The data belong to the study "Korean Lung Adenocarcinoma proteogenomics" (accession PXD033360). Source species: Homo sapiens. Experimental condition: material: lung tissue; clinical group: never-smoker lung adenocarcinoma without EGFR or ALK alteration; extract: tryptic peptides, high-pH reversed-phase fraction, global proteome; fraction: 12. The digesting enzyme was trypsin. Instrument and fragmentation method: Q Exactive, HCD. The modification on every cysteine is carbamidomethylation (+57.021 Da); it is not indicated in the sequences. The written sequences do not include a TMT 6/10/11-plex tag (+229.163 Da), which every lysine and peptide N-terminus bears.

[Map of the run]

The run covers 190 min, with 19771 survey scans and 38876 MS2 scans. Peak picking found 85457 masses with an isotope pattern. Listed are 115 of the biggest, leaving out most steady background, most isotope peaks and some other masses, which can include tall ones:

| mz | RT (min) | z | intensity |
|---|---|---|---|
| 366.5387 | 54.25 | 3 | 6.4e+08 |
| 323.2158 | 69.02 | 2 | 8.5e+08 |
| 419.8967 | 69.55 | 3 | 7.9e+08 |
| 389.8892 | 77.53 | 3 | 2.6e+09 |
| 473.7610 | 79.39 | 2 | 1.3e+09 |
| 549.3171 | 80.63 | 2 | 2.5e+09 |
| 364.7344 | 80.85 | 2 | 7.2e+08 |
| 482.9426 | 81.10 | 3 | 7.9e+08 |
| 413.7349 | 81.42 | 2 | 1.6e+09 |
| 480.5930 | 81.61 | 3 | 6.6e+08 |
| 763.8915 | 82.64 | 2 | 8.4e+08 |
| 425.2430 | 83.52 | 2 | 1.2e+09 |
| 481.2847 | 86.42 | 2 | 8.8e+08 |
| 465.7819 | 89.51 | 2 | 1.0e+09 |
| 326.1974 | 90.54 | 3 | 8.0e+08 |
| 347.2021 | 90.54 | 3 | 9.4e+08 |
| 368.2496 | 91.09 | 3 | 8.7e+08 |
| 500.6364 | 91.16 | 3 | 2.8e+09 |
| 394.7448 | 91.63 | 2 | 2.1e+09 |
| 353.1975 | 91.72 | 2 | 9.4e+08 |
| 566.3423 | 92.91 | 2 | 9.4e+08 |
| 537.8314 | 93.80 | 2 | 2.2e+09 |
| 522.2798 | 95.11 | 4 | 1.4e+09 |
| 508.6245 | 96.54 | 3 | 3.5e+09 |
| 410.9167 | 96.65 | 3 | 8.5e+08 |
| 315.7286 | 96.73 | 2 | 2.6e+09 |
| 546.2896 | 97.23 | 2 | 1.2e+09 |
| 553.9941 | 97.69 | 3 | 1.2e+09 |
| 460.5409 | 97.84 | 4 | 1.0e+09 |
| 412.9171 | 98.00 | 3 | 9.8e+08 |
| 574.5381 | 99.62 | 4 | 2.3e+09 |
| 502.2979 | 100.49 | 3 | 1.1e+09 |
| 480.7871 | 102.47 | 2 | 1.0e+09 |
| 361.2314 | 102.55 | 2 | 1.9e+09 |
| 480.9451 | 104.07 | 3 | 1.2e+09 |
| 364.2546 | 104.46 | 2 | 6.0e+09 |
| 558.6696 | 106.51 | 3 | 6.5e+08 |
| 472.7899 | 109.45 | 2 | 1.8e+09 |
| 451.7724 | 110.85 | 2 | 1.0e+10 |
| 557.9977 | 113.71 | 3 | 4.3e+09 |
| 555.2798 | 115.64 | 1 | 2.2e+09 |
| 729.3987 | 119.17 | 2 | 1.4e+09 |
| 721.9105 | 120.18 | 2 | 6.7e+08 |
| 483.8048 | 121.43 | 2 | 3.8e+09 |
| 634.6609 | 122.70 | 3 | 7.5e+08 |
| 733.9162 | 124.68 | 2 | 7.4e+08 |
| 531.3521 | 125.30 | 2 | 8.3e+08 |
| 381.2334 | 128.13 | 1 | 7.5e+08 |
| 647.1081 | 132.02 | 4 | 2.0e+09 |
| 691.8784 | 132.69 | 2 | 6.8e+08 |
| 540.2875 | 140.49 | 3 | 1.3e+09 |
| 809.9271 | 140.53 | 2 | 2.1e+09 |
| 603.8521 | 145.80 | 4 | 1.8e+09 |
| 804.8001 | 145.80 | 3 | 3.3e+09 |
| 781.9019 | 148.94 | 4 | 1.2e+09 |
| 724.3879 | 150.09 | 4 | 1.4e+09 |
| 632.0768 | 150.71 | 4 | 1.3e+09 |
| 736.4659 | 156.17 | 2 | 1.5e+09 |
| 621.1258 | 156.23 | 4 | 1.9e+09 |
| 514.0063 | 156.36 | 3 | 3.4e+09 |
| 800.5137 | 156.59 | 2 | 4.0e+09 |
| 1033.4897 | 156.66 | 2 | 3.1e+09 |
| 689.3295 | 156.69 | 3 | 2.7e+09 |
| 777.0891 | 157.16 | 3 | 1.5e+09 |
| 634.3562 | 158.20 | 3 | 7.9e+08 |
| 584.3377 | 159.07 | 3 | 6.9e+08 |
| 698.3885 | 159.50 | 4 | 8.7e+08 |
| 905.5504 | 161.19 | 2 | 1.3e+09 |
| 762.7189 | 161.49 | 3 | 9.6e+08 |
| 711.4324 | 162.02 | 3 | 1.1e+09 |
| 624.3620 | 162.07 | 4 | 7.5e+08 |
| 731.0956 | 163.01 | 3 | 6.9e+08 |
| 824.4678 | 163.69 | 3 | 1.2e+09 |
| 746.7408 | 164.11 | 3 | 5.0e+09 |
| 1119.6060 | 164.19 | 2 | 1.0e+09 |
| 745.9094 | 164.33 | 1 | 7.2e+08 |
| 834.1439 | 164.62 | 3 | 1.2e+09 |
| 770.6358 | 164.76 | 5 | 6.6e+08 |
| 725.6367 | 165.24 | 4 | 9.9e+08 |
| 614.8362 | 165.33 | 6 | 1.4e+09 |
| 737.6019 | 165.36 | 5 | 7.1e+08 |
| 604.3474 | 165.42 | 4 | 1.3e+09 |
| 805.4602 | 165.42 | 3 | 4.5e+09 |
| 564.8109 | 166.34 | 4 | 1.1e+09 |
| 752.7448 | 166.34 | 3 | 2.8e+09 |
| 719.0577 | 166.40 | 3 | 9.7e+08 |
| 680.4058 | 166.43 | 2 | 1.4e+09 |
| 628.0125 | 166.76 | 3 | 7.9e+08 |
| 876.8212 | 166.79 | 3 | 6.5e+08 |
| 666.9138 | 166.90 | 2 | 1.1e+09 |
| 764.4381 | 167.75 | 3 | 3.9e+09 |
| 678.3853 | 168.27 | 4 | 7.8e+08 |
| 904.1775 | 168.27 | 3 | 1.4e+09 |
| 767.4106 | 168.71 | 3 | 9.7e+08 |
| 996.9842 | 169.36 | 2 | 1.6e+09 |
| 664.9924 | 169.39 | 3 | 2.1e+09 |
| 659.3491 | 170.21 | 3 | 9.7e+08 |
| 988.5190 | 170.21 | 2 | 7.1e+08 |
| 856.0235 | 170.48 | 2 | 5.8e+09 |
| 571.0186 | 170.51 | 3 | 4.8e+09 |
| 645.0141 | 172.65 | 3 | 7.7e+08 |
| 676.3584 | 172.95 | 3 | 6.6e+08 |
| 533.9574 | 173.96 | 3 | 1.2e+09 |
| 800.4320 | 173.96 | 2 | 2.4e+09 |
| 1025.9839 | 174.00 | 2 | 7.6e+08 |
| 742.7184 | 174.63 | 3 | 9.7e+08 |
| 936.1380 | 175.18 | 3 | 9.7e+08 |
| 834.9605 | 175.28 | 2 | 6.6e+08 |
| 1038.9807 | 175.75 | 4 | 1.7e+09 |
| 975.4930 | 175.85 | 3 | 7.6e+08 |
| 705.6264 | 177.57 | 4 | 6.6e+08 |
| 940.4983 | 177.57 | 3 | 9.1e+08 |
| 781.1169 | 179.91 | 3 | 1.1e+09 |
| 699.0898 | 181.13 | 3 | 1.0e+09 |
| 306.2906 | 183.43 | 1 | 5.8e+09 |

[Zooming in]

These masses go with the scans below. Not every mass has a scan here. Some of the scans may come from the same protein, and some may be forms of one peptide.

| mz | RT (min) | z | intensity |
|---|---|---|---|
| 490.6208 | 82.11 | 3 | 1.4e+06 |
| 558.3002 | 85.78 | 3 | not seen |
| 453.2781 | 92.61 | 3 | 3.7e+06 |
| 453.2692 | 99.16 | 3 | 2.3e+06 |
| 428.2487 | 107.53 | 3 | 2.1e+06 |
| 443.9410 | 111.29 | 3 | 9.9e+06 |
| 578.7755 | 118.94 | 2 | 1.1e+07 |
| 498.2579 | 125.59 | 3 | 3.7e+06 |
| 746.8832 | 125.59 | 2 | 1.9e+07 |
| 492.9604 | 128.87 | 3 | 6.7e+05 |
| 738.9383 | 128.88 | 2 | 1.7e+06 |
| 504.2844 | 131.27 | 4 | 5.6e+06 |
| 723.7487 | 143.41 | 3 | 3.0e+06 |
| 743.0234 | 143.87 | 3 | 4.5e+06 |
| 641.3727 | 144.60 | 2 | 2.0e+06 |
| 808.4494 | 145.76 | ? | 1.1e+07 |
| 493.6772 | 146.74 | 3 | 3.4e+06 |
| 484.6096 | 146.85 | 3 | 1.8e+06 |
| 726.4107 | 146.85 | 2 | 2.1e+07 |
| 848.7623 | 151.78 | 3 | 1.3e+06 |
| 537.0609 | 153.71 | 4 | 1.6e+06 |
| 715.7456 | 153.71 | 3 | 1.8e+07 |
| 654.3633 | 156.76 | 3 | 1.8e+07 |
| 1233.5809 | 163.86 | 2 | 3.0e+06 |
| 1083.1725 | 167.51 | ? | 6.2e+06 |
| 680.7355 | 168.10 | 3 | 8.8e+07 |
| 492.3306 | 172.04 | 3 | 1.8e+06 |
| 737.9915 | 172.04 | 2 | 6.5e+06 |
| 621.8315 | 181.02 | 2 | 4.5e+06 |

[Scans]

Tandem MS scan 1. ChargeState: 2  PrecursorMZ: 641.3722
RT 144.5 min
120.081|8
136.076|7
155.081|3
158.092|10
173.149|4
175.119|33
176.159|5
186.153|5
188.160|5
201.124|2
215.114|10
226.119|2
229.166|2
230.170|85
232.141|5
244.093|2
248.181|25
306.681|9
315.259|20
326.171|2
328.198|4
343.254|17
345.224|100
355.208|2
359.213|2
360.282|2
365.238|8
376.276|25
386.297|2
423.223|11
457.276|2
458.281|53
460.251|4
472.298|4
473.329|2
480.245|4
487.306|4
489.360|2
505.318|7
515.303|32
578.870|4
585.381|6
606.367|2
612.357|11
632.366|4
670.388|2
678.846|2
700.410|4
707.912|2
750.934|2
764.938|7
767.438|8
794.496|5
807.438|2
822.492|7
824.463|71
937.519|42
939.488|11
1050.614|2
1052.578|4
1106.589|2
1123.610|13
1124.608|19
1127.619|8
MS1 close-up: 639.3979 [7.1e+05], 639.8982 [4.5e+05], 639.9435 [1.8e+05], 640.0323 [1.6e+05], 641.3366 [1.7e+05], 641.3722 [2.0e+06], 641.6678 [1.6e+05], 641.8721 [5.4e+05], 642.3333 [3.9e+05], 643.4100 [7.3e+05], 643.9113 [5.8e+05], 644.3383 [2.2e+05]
Sequence: IDGPPIDIGR (99%)
From: Cation-independent mannose-6-phosphate receptor (IGF2R, P11717)
Assignments: 345.224 [y3], 230.170 [tag ion], 824.463 [y8], 458.281 [b2], 937.519 [b7], 175.119 [y1], 515.303 [b3], 315.259 [a1], 343.254 [b1], 939.488 [y9], 612.357 [b4], 423.223 [int PPID], 158.092 [y1-NH3], 215.114 [y2-NH3], 767.438 [y7], 822.492 [b6], 232.141 [y2], 794.496 [a6], 487.306 [a3], 460.251 [y4], 328.198 [y3-NH3], 632.366 [parent-H2O^2], 155.081 [int GP], 807.438 [y8-NH3], 326.171 [int PID], 670.388 [y6]

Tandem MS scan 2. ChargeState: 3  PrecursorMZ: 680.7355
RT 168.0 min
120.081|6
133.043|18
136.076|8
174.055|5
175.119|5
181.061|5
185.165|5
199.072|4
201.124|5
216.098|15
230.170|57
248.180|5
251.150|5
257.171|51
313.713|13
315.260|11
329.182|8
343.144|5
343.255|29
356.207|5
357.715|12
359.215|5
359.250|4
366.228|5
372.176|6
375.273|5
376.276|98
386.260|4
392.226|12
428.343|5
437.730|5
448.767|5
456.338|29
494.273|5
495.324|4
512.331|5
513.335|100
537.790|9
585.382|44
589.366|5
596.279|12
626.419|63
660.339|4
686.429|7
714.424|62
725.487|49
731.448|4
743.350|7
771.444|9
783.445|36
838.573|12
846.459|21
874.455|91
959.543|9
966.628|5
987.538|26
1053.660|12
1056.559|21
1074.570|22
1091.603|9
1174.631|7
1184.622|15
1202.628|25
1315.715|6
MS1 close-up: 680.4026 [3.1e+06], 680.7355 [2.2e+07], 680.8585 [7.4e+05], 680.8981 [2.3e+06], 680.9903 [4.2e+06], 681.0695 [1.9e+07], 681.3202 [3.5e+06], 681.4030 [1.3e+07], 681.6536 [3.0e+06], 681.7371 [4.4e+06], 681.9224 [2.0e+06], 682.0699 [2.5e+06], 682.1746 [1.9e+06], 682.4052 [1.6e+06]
Sequence: LIEECISQIVLHK (99%)
From: Protein diaphanous homolog 1 (DIAPH1, O60610)
Assignments: 513.335 [y2], 376.276 [y1], 874.455 [b5], 626.419 [y3], 714.424 [b4], 230.170 [tag ion], 257.171 [y2^2], 725.487 [y4], 585.382 [b3], 456.338 [b2], 343.255 [b1], 987.538 [b6], 1202.628 [b8], 1074.570 [b7], 846.459 [a5], 1056.559 [b7-H2O], 133.043 [imm(C(cam))], 1184.622 [b8-H2O], 216.098 [int SQ], 313.713 [y3^2], 838.573 [y5], 1053.660 [y7], 315.260 [a1], 959.543 [a6], 329.182 [int ISQ], 686.429 [a4], 1174.631 [a8], 1315.715 [b9], 372.176 [int IEE], 428.343 [a2], 966.628 [y6], 251.150 [int LH], 201.124 [int IS], 495.324 [y2-H2O], 359.250 [y1-NH3]

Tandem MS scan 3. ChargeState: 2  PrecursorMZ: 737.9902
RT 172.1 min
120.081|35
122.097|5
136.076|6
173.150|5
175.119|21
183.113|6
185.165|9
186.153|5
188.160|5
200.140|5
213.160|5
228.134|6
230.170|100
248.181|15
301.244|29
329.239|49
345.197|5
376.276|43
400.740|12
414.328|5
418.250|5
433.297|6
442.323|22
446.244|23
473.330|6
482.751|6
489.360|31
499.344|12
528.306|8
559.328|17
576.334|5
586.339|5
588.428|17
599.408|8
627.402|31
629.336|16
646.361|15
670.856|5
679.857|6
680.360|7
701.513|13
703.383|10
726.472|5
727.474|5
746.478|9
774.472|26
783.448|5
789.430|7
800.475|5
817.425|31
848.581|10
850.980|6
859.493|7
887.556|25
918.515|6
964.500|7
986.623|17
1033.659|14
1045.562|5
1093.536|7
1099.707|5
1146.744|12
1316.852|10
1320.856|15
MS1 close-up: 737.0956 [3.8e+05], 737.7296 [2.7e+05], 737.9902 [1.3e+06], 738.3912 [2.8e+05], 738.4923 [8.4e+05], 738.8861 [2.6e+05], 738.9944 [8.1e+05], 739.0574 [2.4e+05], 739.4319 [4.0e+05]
Sequence: VLGQFLVLK (99%)
From: Barrier-to-autointegration factor (BANF1, O75531)
Assignments: 230.170 [tag ion], 329.239 [b1], 376.276 [y1], 120.081 [imm(F)], 489.360 [y2], 627.402 [b4], 301.244 [a1], 774.472 [b5], 887.556 [b6], 442.323 [b2], 986.623 [b7], 588.428 [y3], 1033.659 [y7], 701.513 [y4], 499.344 [b3], 1146.744 [y8], 848.581 [y5], 185.165 [int LV-CO], 746.478 [a5], 599.408 [a4], 213.160 [int LV], 1099.707 [b8], 414.328 [a2]

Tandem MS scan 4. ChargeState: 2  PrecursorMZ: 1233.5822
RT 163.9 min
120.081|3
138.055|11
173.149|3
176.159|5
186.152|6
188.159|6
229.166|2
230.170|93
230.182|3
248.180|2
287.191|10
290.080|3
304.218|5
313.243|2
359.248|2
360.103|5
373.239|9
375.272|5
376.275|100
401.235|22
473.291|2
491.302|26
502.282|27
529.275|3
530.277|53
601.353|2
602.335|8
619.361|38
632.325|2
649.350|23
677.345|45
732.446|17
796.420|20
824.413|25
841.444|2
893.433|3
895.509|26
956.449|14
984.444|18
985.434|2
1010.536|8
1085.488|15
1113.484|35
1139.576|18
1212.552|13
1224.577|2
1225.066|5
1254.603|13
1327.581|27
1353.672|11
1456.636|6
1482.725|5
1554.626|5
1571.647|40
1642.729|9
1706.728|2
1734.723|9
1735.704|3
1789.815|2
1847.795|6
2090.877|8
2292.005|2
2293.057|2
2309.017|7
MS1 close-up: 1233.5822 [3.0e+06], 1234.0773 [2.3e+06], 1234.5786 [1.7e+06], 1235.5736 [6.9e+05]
Sequence: GNEFFCEVDEDYIQDK (99%)
From: Casein kinase II subunit beta (CSNK2B, P67870)
Assignments: 376.275 [y1], 230.170 [tag ion], 530.277 [b3], 677.345 [b4], 1571.647 [b11], 619.361 [y3], 1113.484 [b7], 1327.581 [b9], 502.282 [a3], 895.509 [y5], 491.302 [y2], 824.413 [b5], 649.350 [a4], 401.235 [b2], 796.420 [a5], 1139.576 [y7], 984.444 [b6], 732.446 [y4], 1085.488 [a7], 956.449 [a6], 1254.603 [y8], 1212.552 [b8], 1353.672 [y9], 287.191 [b1], 1734.723 [b12], 373.239 [a2], 1010.536 [y6], 2090.877 [b15], 602.335 [y3-NH3], 1456.636 [b10], 1847.795 [b13], 1482.725 [y10], 1554.626 [b11-NH3], 360.103 [int DED], 1225.066 [parent-NH3^2], 120.081 [imm(F)], 290.080 [int CE], 1789.815 [y12], 1224.577 [parent-H2O^2], 359.248 [y1-NH3], 1706.728 [a12], 601.353 [y3-H2O], 473.291 [y2-H2O]

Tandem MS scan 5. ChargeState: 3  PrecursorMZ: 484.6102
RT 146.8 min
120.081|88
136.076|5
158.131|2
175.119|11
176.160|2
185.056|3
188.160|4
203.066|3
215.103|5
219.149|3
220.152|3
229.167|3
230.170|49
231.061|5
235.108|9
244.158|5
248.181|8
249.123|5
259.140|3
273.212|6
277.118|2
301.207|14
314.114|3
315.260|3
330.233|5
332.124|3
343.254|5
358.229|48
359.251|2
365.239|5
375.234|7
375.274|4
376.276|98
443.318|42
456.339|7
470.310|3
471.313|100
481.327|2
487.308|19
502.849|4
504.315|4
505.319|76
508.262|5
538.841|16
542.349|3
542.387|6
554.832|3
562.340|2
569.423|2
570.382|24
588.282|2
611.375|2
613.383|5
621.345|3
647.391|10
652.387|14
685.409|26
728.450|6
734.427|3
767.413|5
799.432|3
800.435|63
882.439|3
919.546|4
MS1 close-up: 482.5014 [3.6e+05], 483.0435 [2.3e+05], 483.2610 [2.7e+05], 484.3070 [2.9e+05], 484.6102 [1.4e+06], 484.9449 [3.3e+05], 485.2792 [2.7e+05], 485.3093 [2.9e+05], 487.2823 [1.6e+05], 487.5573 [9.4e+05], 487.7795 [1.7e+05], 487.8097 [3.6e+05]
Sequence: AGLVDDFEK (99%)
From: ATP synthase peripheral stalk subunit d, mitochondrial (ATP5PD, O75947)
Assignments: 471.313 [b3], 376.276 [y1], 120.081 [imm(F)], 505.319 [y2], 800.435 [b6], 230.170 [tag ion], 358.229 [b2], 443.318 [a3], 685.409 [b5], 570.382 [b4], 487.308 [y2-H2O], 652.387 [y3], 301.207 [b1], 542.387 [a4], 273.212 [a1], 244.158 [y2-H2O^2], 767.413 [y4], 249.123 [int FE-CO], 215.103 [int VD], 330.233 [a2], 231.061 [int DD], 203.066 [int DD-CO], 882.439 [y5], 277.118 [int FE], 359.251 [y1-NH3]

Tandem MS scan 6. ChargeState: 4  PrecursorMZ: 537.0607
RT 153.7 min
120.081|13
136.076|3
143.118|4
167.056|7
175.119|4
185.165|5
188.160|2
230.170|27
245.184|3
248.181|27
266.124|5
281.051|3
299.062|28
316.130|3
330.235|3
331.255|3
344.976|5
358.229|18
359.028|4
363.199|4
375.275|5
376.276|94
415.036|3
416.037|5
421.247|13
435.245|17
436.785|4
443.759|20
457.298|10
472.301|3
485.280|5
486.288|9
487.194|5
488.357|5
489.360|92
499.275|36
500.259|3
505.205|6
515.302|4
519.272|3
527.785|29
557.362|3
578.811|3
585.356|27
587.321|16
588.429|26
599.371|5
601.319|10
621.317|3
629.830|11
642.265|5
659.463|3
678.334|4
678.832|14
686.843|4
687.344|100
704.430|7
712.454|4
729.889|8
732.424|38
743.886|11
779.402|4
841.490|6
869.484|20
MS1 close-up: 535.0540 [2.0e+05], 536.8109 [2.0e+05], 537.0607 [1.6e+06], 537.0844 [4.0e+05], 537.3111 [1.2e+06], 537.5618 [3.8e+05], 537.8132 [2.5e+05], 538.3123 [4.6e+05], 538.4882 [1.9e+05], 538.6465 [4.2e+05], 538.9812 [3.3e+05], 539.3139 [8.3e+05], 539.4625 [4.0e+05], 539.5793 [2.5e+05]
Sequence: QVQFHQGFGDLAVLK (99%)
From: Unconventional myosin-Ie (MYO1E, Q12965)
Assignments: 687.344 [b10^2], 376.276 [y1], 489.360 [y2], 732.424 [b4], 499.275 [b6^2], 527.785 [b7^2], 230.170 [tag ion], 585.356 [b3], 588.429 [y3], 869.484 [b5], 358.229 [b1], 435.245 [b5^2], 678.832 [b10-NH3^2], 120.081 [imm(F)], 629.830 [b9^2], 743.886 [b11^2], 457.298 [b2], 601.319 [b8^2], 704.430 [a4], 841.490 [a5], 266.124 [int HQ], 779.402 [b12^2], 678.334 [b10-H2O^2], 659.463 [y4], 519.272 [b7-NH3^2], 557.362 [a3], 330.235 [y4^2], 245.184 [y2^2], 621.317 [b9-NH3^2]

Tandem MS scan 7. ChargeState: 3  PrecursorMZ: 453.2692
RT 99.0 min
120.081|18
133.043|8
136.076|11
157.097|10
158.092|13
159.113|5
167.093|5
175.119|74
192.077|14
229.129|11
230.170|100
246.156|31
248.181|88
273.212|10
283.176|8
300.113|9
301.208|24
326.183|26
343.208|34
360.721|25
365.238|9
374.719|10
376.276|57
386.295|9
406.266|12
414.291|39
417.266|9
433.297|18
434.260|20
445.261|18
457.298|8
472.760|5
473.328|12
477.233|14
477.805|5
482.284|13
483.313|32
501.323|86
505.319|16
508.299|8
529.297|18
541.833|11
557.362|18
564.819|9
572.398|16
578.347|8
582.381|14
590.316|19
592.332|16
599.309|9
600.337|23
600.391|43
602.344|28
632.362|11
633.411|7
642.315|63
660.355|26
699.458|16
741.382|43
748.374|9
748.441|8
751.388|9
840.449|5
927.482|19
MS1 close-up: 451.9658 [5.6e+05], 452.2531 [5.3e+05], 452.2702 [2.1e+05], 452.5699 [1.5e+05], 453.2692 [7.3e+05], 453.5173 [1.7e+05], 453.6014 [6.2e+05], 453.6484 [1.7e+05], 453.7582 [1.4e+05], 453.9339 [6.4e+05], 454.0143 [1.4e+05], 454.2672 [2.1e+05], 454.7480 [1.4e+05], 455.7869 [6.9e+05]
Sequence: no peptide assigned

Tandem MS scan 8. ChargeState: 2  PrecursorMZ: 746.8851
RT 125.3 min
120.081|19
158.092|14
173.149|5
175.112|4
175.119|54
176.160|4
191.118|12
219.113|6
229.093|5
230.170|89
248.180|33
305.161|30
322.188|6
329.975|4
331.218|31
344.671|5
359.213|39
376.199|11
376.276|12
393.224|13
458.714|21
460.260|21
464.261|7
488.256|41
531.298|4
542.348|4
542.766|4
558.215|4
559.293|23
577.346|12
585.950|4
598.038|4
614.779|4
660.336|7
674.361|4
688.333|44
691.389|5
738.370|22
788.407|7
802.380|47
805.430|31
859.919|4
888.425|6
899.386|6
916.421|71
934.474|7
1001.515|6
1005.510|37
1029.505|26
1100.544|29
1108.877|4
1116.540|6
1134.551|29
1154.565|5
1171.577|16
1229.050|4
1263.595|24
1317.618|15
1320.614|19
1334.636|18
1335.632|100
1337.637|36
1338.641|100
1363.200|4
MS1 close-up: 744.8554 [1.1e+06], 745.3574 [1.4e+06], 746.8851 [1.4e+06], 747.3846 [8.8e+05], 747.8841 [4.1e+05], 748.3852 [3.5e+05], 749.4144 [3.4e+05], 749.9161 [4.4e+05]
Sequence: EEAENNLAAFR (99%)
From: Desmin (DES, P17661)
Assignments: 230.170 [tag ion], 916.421 [b6], 175.119 [y1], 802.380 [b5], 688.333 [b4], 488.256 [b2], 359.213 [b1], 1005.510 [y9], 805.430 [y7], 331.218 [a1], 305.161 [y2-NH3], 1100.544 [b8], 1134.551 [y10], 1029.505 [b7], 559.293 [b3], 738.370 [parent-NH3^2], 460.260 [a2], 120.081 [imm(F)], 1171.577 [b9], 158.092 [y1-NH3], 393.224 [y3], 577.346 [y5], 191.118 [int AF-CO], 376.199 [y3-NH3], 660.336 [a4], 788.407 [y7-NH3], 464.261 [y4], 934.474 [y8], 322.188 [y2], 219.113 [int AF], 1116.540 [y10-H2O], 888.425 [a6], 1001.515 [a7], 229.093 [int NN], 691.389 [y6], 674.361 [y6-NH3], 531.298 [a3]

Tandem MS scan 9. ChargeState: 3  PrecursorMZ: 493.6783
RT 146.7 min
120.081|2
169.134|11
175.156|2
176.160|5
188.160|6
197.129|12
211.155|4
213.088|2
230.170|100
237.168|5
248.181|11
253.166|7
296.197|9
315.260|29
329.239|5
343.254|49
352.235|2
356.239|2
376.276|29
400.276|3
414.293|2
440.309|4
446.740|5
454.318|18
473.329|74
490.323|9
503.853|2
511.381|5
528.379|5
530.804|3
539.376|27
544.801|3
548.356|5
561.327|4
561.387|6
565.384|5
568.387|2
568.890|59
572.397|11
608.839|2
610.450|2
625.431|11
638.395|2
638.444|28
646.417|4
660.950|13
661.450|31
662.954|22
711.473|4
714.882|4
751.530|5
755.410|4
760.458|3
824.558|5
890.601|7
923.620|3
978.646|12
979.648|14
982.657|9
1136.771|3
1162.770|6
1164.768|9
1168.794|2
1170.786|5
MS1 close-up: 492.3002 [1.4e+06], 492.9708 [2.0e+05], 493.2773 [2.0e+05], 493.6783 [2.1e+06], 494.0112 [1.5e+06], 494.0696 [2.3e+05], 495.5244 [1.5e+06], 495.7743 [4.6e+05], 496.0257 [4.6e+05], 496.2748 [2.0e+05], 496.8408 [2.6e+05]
Sequence: LPVVIRVPK (99%)
From: Signal peptide peptidase-like 2A (SPPL2A, Q8TCT8)
Assignments: 230.170 [tag ion], 473.329 [y2], 568.890 [y8^2], 343.254 [b1], 315.260 [a1], 376.276 [y1], 638.444 [b4], 539.376 [b3], 454.318 [b6^2], 197.129 [int PV], 169.134 [int PV-CO], 572.397 [y3], 296.197 [int PVV], 890.601 [b6-NH3], 511.381 [a3], 824.558 [y5-NH3], 237.168 [y2^2], 565.384 [int PVVIR], 751.530 [b5], 711.473 [y4-NH3], 440.309 [b2], 923.620 [y6-NH3], 1136.771 [y8], 356.239 [y4-NH3^2], 610.450 [a4], 503.853 [b7^2]

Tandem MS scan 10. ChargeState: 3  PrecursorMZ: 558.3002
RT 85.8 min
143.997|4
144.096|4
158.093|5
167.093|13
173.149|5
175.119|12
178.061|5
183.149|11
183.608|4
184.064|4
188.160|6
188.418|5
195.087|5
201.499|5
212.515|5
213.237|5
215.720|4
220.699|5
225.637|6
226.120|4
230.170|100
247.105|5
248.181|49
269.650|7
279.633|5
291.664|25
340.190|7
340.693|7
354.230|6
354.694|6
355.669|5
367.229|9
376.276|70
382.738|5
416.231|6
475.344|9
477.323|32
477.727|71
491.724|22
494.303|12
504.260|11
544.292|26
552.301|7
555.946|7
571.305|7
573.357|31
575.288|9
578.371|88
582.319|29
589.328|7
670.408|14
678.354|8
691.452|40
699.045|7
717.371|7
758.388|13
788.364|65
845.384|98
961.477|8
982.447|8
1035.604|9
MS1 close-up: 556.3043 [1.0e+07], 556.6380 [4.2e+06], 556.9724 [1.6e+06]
Sequence: EGQEN[Deamidated]GHITTK (98%)
From: Cation-independent mannose-6-phosphate receptor (IGF2R, P11717)
Assignments: 230.170 [tag ion], 845.384 [b6], 578.371 [y3], 376.276 [y1], 788.364 [b5], 691.452 [y4], 477.323 [y2], 544.292 [b3], 491.724 [b7^2], 167.093 [int GH-CO], 982.447 [b7], 552.301 [parent-H2O^3], 416.231 [b2], 195.087 [int GH]

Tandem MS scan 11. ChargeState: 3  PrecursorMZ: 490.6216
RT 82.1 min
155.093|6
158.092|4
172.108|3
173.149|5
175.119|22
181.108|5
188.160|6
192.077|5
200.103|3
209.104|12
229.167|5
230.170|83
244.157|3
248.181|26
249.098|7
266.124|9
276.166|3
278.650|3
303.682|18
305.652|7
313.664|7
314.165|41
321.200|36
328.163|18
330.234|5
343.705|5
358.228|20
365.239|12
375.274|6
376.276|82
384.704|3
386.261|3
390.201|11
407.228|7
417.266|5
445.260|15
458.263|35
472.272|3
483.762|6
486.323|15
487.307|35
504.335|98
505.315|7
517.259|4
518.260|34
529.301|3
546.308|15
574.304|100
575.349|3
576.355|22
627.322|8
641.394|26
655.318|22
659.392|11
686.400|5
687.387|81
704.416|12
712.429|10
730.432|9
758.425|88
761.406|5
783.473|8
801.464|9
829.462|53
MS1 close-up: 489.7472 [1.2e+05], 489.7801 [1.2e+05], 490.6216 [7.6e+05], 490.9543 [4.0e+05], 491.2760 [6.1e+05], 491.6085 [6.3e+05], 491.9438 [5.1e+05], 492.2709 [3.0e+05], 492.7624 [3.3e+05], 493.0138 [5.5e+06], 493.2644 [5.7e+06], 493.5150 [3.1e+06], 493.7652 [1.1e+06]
Sequence: QSELAAHQK (99%)
From: Proteasome subunit alpha type-1 (PSMA1, P25786)
Assignments: 574.304 [b3], 504.335 [y2], 758.425 [b5], 230.170 [tag ion], 376.276 [y1], 687.387 [b4], 829.462 [b6], 321.200 [y3^2], 487.307 [y2-NH3], 641.394 [y3], 358.228 [b1], 486.323 [y2-H2O], 445.260 [b2], 546.308 [a3], 209.104 [int AH], 659.392 [a4], 712.429 [y4], 730.432 [a5], 266.124 [int HQ], 801.464 [a6], 783.473 [y5], 483.762 [b7^2], 181.108 [int AH-CO], 417.266 [a2], 330.234 [a1], 244.157 [y2-NH3^2]

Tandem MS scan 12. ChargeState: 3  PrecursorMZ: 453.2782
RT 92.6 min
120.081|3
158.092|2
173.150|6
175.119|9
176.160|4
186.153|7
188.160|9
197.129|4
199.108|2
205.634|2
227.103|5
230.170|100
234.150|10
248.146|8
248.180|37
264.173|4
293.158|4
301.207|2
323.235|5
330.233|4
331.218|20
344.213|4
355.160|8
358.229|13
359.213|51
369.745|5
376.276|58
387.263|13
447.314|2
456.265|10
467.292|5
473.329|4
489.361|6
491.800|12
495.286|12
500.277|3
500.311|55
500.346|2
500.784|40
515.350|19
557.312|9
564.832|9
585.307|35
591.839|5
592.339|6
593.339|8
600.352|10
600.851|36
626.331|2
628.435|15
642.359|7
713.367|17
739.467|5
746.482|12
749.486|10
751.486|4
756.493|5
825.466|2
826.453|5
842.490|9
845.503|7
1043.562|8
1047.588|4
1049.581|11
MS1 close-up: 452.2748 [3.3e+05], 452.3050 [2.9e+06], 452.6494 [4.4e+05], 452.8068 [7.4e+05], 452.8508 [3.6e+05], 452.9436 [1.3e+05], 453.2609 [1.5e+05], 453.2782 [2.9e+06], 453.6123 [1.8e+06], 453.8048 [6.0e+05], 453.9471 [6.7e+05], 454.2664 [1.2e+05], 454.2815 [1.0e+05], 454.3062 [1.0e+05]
Sequence: EPEQLRK (99%)
From: Heterogeneous nuclear ribonucleoprotein A1 (HNRNPA1, P09651) (or a close relative)
Assignments: 230.170 [tag ion], 376.276 [y1], 500.311 [y6^2], 359.213 [b1], 585.307 [b3], 331.218 [a1], 515.350 [y2-NH3], 713.367 [b4], 628.435 [y3-NH3], 387.263 [y4^2], 491.800 [y6-NH3^2], 456.265 [b2], 557.312 [a3], 355.160 [int PEQ], 756.493 [y4-NH3], 826.453 [b5], 323.235 [y3^2], 227.103 [int PE], 199.108 [int PE-CO]

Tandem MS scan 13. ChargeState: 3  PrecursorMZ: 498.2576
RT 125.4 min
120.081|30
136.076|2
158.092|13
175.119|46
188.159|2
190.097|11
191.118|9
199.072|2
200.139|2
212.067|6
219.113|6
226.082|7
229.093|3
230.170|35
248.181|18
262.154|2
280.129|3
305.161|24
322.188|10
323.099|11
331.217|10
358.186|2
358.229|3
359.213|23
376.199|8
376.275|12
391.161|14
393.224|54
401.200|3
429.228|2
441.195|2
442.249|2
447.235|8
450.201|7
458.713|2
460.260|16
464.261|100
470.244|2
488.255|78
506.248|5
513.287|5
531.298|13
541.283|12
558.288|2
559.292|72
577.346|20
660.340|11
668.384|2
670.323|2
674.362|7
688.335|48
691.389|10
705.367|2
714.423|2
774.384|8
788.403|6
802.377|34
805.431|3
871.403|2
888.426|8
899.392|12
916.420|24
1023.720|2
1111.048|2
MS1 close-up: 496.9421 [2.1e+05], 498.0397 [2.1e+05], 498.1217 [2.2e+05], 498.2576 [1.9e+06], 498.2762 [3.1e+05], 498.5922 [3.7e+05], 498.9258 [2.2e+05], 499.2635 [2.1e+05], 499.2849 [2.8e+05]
Same neutral mass as scan 8, at another charge and at about the same time. The peaks in common include that scan's b6, y1, y2, y3, y4, y5, y6 and y7.
Sequence: EEAENNLAAFR (99%)
From: Desmin (DES, P17661)
Assignments: 464.261 [y4], 488.255 [b2], 559.292 [b3], 393.224 [y3], 688.335 [b4], 175.119 [y1], 230.170 [tag ion], 802.377 [b5], 120.081 [imm(F)], 305.161 [y2-NH3], 916.420 [b6], 359.213 [b1], 577.346 [y5], 460.260 [a2], 531.298 [a3], 158.092 [y1-NH3], 899.392 [b6-NH3], 541.283 [b3-H2O], 660.340 [a4], 322.188 [y2], 691.389 [y6], 331.217 [a1], 191.118 [int AF-CO], 774.384 [a5], 376.199 [y3-NH3], 888.426 [a6], 447.235 [y4-NH3], 674.362 [y6-NH3], 788.403 [y7-NH3], 219.113 [int AF], 229.093 [int NN], 805.431 [y7], 670.323 [b4-H2O], 470.244 [b2-H2O]

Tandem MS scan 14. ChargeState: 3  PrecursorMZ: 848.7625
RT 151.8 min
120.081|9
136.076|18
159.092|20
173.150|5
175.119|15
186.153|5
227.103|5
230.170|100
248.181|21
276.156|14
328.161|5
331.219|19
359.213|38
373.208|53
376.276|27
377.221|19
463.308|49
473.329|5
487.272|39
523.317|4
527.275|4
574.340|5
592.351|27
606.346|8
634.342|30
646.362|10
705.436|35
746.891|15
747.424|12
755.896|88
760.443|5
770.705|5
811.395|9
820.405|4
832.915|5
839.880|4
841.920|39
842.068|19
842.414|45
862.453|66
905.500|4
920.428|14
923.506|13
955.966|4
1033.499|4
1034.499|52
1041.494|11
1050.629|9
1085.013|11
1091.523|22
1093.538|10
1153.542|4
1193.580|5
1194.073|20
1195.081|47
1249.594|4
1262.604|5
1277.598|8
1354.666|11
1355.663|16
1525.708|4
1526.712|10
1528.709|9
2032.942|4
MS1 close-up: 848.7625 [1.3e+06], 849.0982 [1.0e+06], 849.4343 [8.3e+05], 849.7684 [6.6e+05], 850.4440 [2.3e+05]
Sequence: EQFLDGDGWTSRW[Dioxidation]IESK (90%)
From: Calreticulin (CALR, P27797)
Assignments: 230.170 [tag ion], 755.896 [y10^2], 862.453 [b5], 1034.499 [b7], 463.308 [y2], 842.414 [y12^2 13C], 841.920 [y12^2], 487.272 [b2], 359.213 [b1], 705.436 [y4], 634.342 [b3], 592.351 [y3], 376.276 [y1], 1091.523 [b8], 159.092 [imm(W)], 331.219 [a1], 746.891 [y10-H2O^2], 920.428 [b13^2], 923.506 [y5], 747.424 [b4], 1085.013 [b16^2], 1041.494 [b15^2], 1093.538 [y16^2], 120.081 [imm(F)], 811.395 [b12^2], 1277.598 [b9], 606.346 [a3], 832.915 [y12-H2O^2], 574.340 [y3-H2O], 905.500 [y5-H2O]

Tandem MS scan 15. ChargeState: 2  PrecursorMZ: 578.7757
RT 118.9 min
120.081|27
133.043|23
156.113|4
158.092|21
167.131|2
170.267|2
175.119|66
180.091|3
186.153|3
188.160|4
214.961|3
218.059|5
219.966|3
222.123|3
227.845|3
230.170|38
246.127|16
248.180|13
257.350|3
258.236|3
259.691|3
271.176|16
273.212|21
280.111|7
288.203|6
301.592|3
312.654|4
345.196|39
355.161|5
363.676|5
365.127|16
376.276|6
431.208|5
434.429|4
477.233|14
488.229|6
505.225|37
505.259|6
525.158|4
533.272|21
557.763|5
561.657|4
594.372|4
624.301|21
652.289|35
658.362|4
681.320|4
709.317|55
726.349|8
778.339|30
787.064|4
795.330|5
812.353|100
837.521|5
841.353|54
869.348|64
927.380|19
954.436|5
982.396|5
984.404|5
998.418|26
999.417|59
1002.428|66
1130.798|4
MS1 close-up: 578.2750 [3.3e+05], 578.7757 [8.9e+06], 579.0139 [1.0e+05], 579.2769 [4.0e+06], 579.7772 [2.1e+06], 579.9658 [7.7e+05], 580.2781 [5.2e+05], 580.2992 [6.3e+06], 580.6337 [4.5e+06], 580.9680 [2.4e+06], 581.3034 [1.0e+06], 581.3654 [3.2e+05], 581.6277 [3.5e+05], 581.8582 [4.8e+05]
Sequence: DCFGCLR (99%)
From: Barrier-to-autointegration factor (BANF1, O75531)
Assignments: 812.353 [y6], 175.119 [y1], 869.348 [b5], 709.317 [b4], 841.353 [a5], 345.196 [b1], 230.170 [tag ion], 505.225 [b2], 120.081 [imm(F)], 133.043 [imm(C(cam))], 158.092 [y1-NH3], 624.301 [a3], 271.176 [y2-NH3], 365.127 [int CFG], 477.233 [a2], 488.229 [y4-NH3], 505.259 [y4], 288.203 [y2], 218.059 [int GC], 431.208 [y3-NH3], 795.330 [y6-NH3], 681.320 [a4], 525.158 [int CFGC]

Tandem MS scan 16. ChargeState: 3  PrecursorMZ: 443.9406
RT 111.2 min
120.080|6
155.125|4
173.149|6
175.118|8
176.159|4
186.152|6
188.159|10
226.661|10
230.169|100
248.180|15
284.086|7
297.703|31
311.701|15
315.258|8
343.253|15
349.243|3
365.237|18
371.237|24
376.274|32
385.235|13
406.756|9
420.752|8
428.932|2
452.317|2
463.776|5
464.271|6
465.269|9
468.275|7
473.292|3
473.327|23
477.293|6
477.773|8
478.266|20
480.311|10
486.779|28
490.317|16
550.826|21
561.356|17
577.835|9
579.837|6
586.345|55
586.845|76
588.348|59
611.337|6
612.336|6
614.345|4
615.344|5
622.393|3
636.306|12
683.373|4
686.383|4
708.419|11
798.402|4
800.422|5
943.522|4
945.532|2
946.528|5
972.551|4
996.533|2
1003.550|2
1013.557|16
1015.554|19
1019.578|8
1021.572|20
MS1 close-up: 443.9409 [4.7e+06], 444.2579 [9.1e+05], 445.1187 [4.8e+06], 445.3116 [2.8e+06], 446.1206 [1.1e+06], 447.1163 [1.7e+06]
Sequence: FLHRGNK (85%); else something unlisted (15%)
From: Ventricular zone-expressed PH domain-containing protein homolog 1 (VEPH1, Q14D04)
Assignments: 230.169 [tag ion], 376.274 [y1], 490.317 [b2], 420.752 [b5^2], 477.773 [b6^2], 477.293 [y6^2], 120.080 [imm(F)], 349.243 [a1], 473.292 [y2-NH3]

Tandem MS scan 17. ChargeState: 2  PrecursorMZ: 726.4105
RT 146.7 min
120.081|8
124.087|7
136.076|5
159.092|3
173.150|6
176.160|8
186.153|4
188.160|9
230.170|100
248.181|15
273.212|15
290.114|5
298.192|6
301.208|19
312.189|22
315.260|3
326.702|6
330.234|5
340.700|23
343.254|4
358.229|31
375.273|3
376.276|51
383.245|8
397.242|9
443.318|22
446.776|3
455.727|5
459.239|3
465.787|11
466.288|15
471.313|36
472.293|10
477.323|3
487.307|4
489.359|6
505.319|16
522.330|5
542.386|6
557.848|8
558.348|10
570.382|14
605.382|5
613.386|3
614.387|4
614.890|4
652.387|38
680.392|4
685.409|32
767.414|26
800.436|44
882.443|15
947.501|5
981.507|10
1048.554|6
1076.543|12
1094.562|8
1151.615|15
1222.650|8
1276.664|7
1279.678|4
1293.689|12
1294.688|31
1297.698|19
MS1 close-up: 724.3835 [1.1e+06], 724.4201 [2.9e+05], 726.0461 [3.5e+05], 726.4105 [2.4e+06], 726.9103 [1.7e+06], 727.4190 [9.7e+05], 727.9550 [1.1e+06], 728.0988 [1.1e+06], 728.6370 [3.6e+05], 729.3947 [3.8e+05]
Same neutral mass as scan 5, in a different charge state and at about the same time. Recurring here: scan 5's b4, b5, b6, y1, y2, y3, y4 and y5.
Sequence: AGLVDDFEK (99%)
From: ATP synthase peripheral stalk subunit d, mitochondrial (ATP5PD, O75947)
Assignments: 230.170 [tag ion], 376.276 [y1], 800.436 [b6], 652.387 [y3], 471.313 [b3], 685.409 [b5], 358.229 [b2], 767.414 [y4], 443.318 [a3], 301.208 [b1], 505.319 [y2], 882.443 [y5], 1151.615 [y8], 273.212 [a1], 570.382 [b4], 1076.543 [b8], 981.507 [y6], 120.081 [imm(F)], 542.386 [a4], 1048.554 [a8], 330.234 [a2], 947.501 [b7], 487.307 [y2-H2O]

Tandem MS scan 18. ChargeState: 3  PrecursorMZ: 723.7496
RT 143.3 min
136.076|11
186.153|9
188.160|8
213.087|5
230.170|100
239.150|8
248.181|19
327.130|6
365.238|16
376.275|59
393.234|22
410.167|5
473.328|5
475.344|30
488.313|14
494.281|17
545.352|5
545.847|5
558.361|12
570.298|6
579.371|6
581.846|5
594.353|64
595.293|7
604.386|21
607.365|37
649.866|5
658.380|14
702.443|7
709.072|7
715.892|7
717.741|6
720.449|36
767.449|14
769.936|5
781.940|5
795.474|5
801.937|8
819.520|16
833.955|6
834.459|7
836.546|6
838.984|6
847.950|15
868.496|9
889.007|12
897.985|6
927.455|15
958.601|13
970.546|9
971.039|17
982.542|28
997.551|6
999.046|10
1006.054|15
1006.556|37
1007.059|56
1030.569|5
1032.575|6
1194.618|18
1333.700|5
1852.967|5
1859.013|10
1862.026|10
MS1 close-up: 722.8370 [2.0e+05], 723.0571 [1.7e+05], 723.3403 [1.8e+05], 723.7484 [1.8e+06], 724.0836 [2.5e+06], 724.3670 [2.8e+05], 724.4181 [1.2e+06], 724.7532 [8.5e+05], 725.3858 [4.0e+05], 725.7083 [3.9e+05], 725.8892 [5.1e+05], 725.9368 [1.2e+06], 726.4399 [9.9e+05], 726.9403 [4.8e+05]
Sequence: YTLIVRPDNTYEVK (99%)
From: Calreticulin (CALR, P27797)
Assignments: 230.170 [tag ion], 594.353 [b8^2], 376.275 [y1], 607.365 [b3], 720.449 [b4], 475.344 [y2], 982.542 [y6], 393.234 [b1], 604.386 [y3], 1194.618 [y8], 494.281 [b2], 365.238 [a1], 819.520 [b5], 847.950 [b12^2], 488.313 [b6^2], 767.449 [y4], 958.601 [b6-NH3], 889.007 [y13^2], 136.076 [imm(Y)], 868.496 [y5], 702.443 [b4-H2O], 327.130 [int PDN], 579.371 [a3], 717.741 [parent-H2O^3], 1333.700 [y9-NH3], 213.087 [int PD], 781.940 [y11^2]

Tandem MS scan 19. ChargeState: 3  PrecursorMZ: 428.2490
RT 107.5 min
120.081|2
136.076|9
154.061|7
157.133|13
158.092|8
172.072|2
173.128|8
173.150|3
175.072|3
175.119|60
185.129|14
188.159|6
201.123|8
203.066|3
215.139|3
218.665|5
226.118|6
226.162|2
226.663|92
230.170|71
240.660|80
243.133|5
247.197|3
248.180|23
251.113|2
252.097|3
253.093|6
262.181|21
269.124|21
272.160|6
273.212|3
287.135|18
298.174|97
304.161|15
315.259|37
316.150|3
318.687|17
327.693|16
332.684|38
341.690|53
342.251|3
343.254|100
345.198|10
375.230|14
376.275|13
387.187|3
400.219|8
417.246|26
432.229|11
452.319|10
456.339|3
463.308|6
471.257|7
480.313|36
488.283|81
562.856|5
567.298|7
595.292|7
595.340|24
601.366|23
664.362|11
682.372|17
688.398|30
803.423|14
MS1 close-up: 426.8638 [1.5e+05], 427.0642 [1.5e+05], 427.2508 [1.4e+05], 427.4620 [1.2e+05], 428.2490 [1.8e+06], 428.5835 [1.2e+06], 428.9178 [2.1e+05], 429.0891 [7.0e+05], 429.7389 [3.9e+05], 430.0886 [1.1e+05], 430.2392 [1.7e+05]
Sequence: LHDSLAIER (99%)
From: Signal peptidase complex subunit 2 (SPCS2, Q15005)
Assignments: 343.254 [b1], 298.174 [b3^2], 488.283 [y4], 240.660 [b2^2], 230.170 [tag ion], 175.119 [y1], 341.690 [b4^2], 332.684 [b4-H2O^2], 315.259 [a1], 480.313 [b2], 688.398 [y6], 417.246 [y3], 595.340 [b3], 601.366 [y5], 287.135 [y2-NH3], 682.372 [b4], 304.161 [y2], 803.423 [y7], 185.129 [int LA], 157.133 [int LA-CO], 664.362 [b4-H2O], 452.319 [a2], 158.092 [y1-NH3], 201.123 [int SL], 173.128 [int SL-CO], 400.219 [y3-NH3], 471.257 [y4-NH3], 253.093 [int HD], 272.160 [int SLA], 243.133 [int IE], 387.187 [int DSLA], 316.150 [int DSL], 175.072 [int DS-CO], 215.139 [int IE-CO], 203.066 [int DS]

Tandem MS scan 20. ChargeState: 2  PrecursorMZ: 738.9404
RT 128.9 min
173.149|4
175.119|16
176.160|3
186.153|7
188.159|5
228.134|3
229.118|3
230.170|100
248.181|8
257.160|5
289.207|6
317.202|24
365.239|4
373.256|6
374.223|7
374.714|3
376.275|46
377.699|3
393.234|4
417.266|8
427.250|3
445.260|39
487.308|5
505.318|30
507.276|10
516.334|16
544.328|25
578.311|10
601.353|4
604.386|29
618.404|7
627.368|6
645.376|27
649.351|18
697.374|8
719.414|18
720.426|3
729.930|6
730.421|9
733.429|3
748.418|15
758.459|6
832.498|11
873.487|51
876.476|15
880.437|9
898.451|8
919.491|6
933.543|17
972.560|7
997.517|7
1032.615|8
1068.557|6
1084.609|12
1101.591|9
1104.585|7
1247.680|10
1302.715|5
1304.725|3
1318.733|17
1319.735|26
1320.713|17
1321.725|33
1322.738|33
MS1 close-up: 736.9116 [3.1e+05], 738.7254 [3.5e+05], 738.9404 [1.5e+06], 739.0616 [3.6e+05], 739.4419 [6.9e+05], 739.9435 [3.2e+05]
Sequence: SQVTLDVEK (99%)
From: GRIP and coiled-coil domain-containing protein 1 (GCC1, Q96CN9)
Assignments: 230.170 [tag ion], 873.487 [b6], 376.275 [y1], 445.260 [b2], 505.318 [y2], 604.386 [y3], 645.376 [b4], 544.328 [b3], 317.202 [b1], 719.414 [y4], 933.543 [y6], 516.334 [a3], 832.498 [y5], 1101.591 [b8], 730.421 [parent-NH3^2], 1032.615 [y7], 417.266 [a2], 972.560 [b7], 729.930 [parent-H2O^2], 627.368 [b4-H2O], 758.459 [b5], 289.207 [a1], 487.308 [y2-H2O], 229.118 [int LD], 228.134 [int QV], 427.250 [b2-H2O]
Likely co-fragmented peptide: YNAAVQVEVVR, 2+, precursor 738.92. Ions: 175.119 [y1], 373.256 [y3], 507.276 [b2], 578.311 [b3], 649.351 [b4], 748.418 [b5], 876.476 [b6], 1084.609 [y10], 1104.585 [b8], 1302.715 [b10]

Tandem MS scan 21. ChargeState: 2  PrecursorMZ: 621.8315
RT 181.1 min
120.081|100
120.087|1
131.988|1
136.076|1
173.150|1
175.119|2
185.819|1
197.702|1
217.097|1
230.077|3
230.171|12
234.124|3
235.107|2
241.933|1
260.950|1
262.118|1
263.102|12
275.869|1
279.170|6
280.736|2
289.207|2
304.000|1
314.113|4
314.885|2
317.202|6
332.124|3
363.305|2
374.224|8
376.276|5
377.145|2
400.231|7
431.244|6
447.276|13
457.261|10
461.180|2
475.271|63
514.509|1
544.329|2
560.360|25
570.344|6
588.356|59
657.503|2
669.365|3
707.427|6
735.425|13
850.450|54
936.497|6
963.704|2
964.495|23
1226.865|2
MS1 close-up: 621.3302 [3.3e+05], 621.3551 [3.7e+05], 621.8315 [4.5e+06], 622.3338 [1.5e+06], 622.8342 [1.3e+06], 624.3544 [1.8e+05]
Sequence: SGTIFDNFL (99%)
From: Calreticulin (CALR, P27797) (or a close relative)
Assignments: 120.081 [imm(F)], 475.271 [b3], 588.356 [b4], 850.450 [b6], 560.360 [a4], 964.495 [b7], 447.276 [a3], 735.425 [b5], 230.171 [tag ion], 263.102 [int FD], 457.261 [b3-H2O], 374.224 [b2], 707.427 [a5], 936.497 [a7], 570.344 [b4-H2O], 279.170 [y2], 317.202 [b1], 234.124 [int NF-CO], 230.077 [int DN], 377.145 [int FDN], 235.107 [int FD-CO], 289.207 [a1], 262.118 [int NF]

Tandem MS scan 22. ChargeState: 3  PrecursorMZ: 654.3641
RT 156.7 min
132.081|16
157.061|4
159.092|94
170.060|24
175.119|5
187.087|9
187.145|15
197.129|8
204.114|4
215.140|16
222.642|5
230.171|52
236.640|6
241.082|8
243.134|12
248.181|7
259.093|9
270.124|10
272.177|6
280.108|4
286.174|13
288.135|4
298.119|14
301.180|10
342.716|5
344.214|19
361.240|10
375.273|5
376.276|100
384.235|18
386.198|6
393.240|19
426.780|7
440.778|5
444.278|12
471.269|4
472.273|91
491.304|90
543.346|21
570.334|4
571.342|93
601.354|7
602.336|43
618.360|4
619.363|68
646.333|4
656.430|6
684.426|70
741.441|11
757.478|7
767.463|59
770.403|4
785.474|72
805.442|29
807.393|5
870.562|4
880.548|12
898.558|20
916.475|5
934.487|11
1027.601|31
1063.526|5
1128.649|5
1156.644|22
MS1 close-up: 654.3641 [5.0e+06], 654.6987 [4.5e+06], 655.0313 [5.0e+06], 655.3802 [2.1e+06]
Sequence: NQVLTLEEWQDK (99%)
From: Thiopurine S-methyltransferase (TPMT, P51580)
Assignments: 376.276 [y1], 159.092 [imm(W)], 571.342 [b3], 472.273 [b2], 491.304 [y2], 785.474 [b5], 684.426 [b4], 619.363 [y3], 767.463 [b5-H2O], 230.171 [tag ion], 602.336 [y3-NH3], 1027.601 [b7], 805.442 [y4], 1156.644 [b8], 543.346 [a3], 898.558 [b6], 344.214 [b1], 215.140 [int LT], 187.145 [int LT-CO], 243.134 [int LE], 880.548 [b6-H2O], 444.278 [a2], 934.487 [y5], 301.180 [y3-H2O^2], 259.093 [int EE], 197.129 [int LT-H2O], 241.082 [int EE-H2O], 757.478 [a5], 601.354 [y3-H2O], 656.430 [a4], 1063.526 [y6], 916.475 [y5-H2O], 1128.649 [a8], 870.562 [a6]

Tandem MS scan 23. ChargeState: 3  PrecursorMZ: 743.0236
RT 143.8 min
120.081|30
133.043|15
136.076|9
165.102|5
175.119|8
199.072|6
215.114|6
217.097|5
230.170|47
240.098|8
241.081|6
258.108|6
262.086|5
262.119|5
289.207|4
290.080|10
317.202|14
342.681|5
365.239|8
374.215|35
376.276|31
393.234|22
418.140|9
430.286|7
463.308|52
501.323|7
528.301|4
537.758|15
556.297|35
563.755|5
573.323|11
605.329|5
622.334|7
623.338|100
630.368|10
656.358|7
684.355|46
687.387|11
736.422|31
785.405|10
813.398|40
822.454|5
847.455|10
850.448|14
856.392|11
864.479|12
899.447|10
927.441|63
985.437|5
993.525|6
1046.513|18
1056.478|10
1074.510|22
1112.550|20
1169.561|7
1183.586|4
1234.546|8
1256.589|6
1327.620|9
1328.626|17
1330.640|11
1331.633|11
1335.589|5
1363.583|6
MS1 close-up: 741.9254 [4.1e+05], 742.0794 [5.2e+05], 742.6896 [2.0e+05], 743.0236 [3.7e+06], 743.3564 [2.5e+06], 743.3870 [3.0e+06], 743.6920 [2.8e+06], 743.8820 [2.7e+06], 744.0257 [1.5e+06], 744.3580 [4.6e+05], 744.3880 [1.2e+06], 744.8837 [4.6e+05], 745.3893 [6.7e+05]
Sequence: YYQENFCEQICSK (99%)
From: Complement component C6 (C6, P13671)
Assignments: 623.338 [y3], 927.441 [b5], 463.308 [y2], 230.170 [tag ion], 684.355 [b3], 813.398 [b4], 556.297 [b2], 376.276 [y1], 736.422 [y4], 120.081 [imm(F)], 393.234 [b1], 1074.510 [b6], 1046.513 [a6], 133.043 [imm(C(cam))], 864.479 [y5], 785.405 [a4], 290.080 [int CE], 899.447 [a5], 847.455 [y5-NH3], 418.140 [int CEQ], 136.076 [imm(Y)], 1234.546 [b7], 240.098 [int QE-H2O], 365.239 [a1], 656.358 [a3], 993.525 [y6], 258.108 [int QE], 1363.583 [b8], 605.329 [y3-H2O], 262.086 [int CE-CO], 262.119 [int NF], 1335.589 [a8], 528.301 [a2]
Likely co-fragmented peptide: SLAEGYFDAAGR, 2+, precursor 743.38. Ions: 175.119 [y1], 374.215 [y4], 430.286 [b2], 501.323 [b3], 630.368 [b4], 687.387 [b5], 850.448 [b6], 856.392 [y8], 985.437 [y9], 1056.478 [y10], 1112.550 [b8], 1169.561 [y11], 1183.586 [b9]

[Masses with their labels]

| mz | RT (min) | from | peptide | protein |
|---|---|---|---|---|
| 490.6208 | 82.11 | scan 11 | QSELAAHQK | PSMA1 |
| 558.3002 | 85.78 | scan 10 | EGQEN[Deamidated]GHITTK | IGF2R |
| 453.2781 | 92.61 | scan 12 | EPEQLRK | HNRNPA1 (or a close relative) |
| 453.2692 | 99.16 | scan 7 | unassigned | - |
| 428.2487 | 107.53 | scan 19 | LHDSLAIER | SPCS2 |
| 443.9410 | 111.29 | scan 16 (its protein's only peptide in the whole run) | FLHRGNK | VEPH1 (rests on one peptide) |
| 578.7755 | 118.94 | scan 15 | DCFGCLR | BANF1 |
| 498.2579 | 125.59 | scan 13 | EEAENNLAAFR | DES |
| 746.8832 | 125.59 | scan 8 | EEAENNLAAFR | DES |
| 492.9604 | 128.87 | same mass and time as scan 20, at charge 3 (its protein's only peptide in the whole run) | SQVTLDVEK | GCC1 (rests on one peptide) |
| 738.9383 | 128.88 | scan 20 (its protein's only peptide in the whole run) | SQVTLDVEK | GCC1 (rests on one peptide) |
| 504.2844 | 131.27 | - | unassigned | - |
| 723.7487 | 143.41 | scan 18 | YTLIVRPDNTYEVK | CALR |
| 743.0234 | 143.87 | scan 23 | YYQENFCEQICSK | C6 |
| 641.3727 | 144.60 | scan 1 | IDGPPIDIGR | IGF2R |
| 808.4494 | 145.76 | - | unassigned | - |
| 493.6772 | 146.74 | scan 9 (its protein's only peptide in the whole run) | LPVVIRVPK | SPPL2A (rests on one peptide) |
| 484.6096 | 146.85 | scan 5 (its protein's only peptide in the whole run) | AGLVDDFEK | ATP5PD (rests on one peptide) |
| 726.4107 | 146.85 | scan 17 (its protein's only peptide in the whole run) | AGLVDDFEK | ATP5PD (rests on one peptide) |
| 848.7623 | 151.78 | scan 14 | EQFLDGDGWTSRW[Dioxidation]IESK | CALR |
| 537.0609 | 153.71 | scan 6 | QVQFHQGFGDLAVLK | MYO1E |
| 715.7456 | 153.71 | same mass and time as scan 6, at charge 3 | QVQFHQGFGDLAVLK | MYO1E |
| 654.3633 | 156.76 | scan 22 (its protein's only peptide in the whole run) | NQVLTLEEWQDK | TPMT (rests on one peptide) |
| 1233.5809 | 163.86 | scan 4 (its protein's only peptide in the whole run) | GNEFFCEVDEDYIQDK | CSNK2B (rests on one peptide) |
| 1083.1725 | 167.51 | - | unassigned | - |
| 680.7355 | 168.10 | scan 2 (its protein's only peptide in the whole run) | LIEECISQIVLHK | DIAPH1 (rests on one peptide) |
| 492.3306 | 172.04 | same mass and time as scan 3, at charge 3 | VLGQFLVLK | BANF1 |
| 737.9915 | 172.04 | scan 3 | VLGQFLVLK | BANF1 |
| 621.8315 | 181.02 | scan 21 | SGTIFDNFL | CALR (or a close relative) |

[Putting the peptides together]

- Scans 1 and 10: 2 peptides of Cation-independent mannose-6-phosphate receptor (IGF2R, P11717). These scans cover residues 1717-1726 and 2384-2394 of its 2491 residues.
- Scans 3 and 15: 2 peptides of Barrier-to-autointegration factor (BANF1, O75531). These scans cover residues 45-53 and 76-82 of its 89 residues.
- Scans 14, 18 and 21: 3 peptides of Calreticulin (CALR, P27797). These scans cover residues 25-41, 172-185 and 323-331 of its 417 residues. 1 of the peptides could also come from a close relative.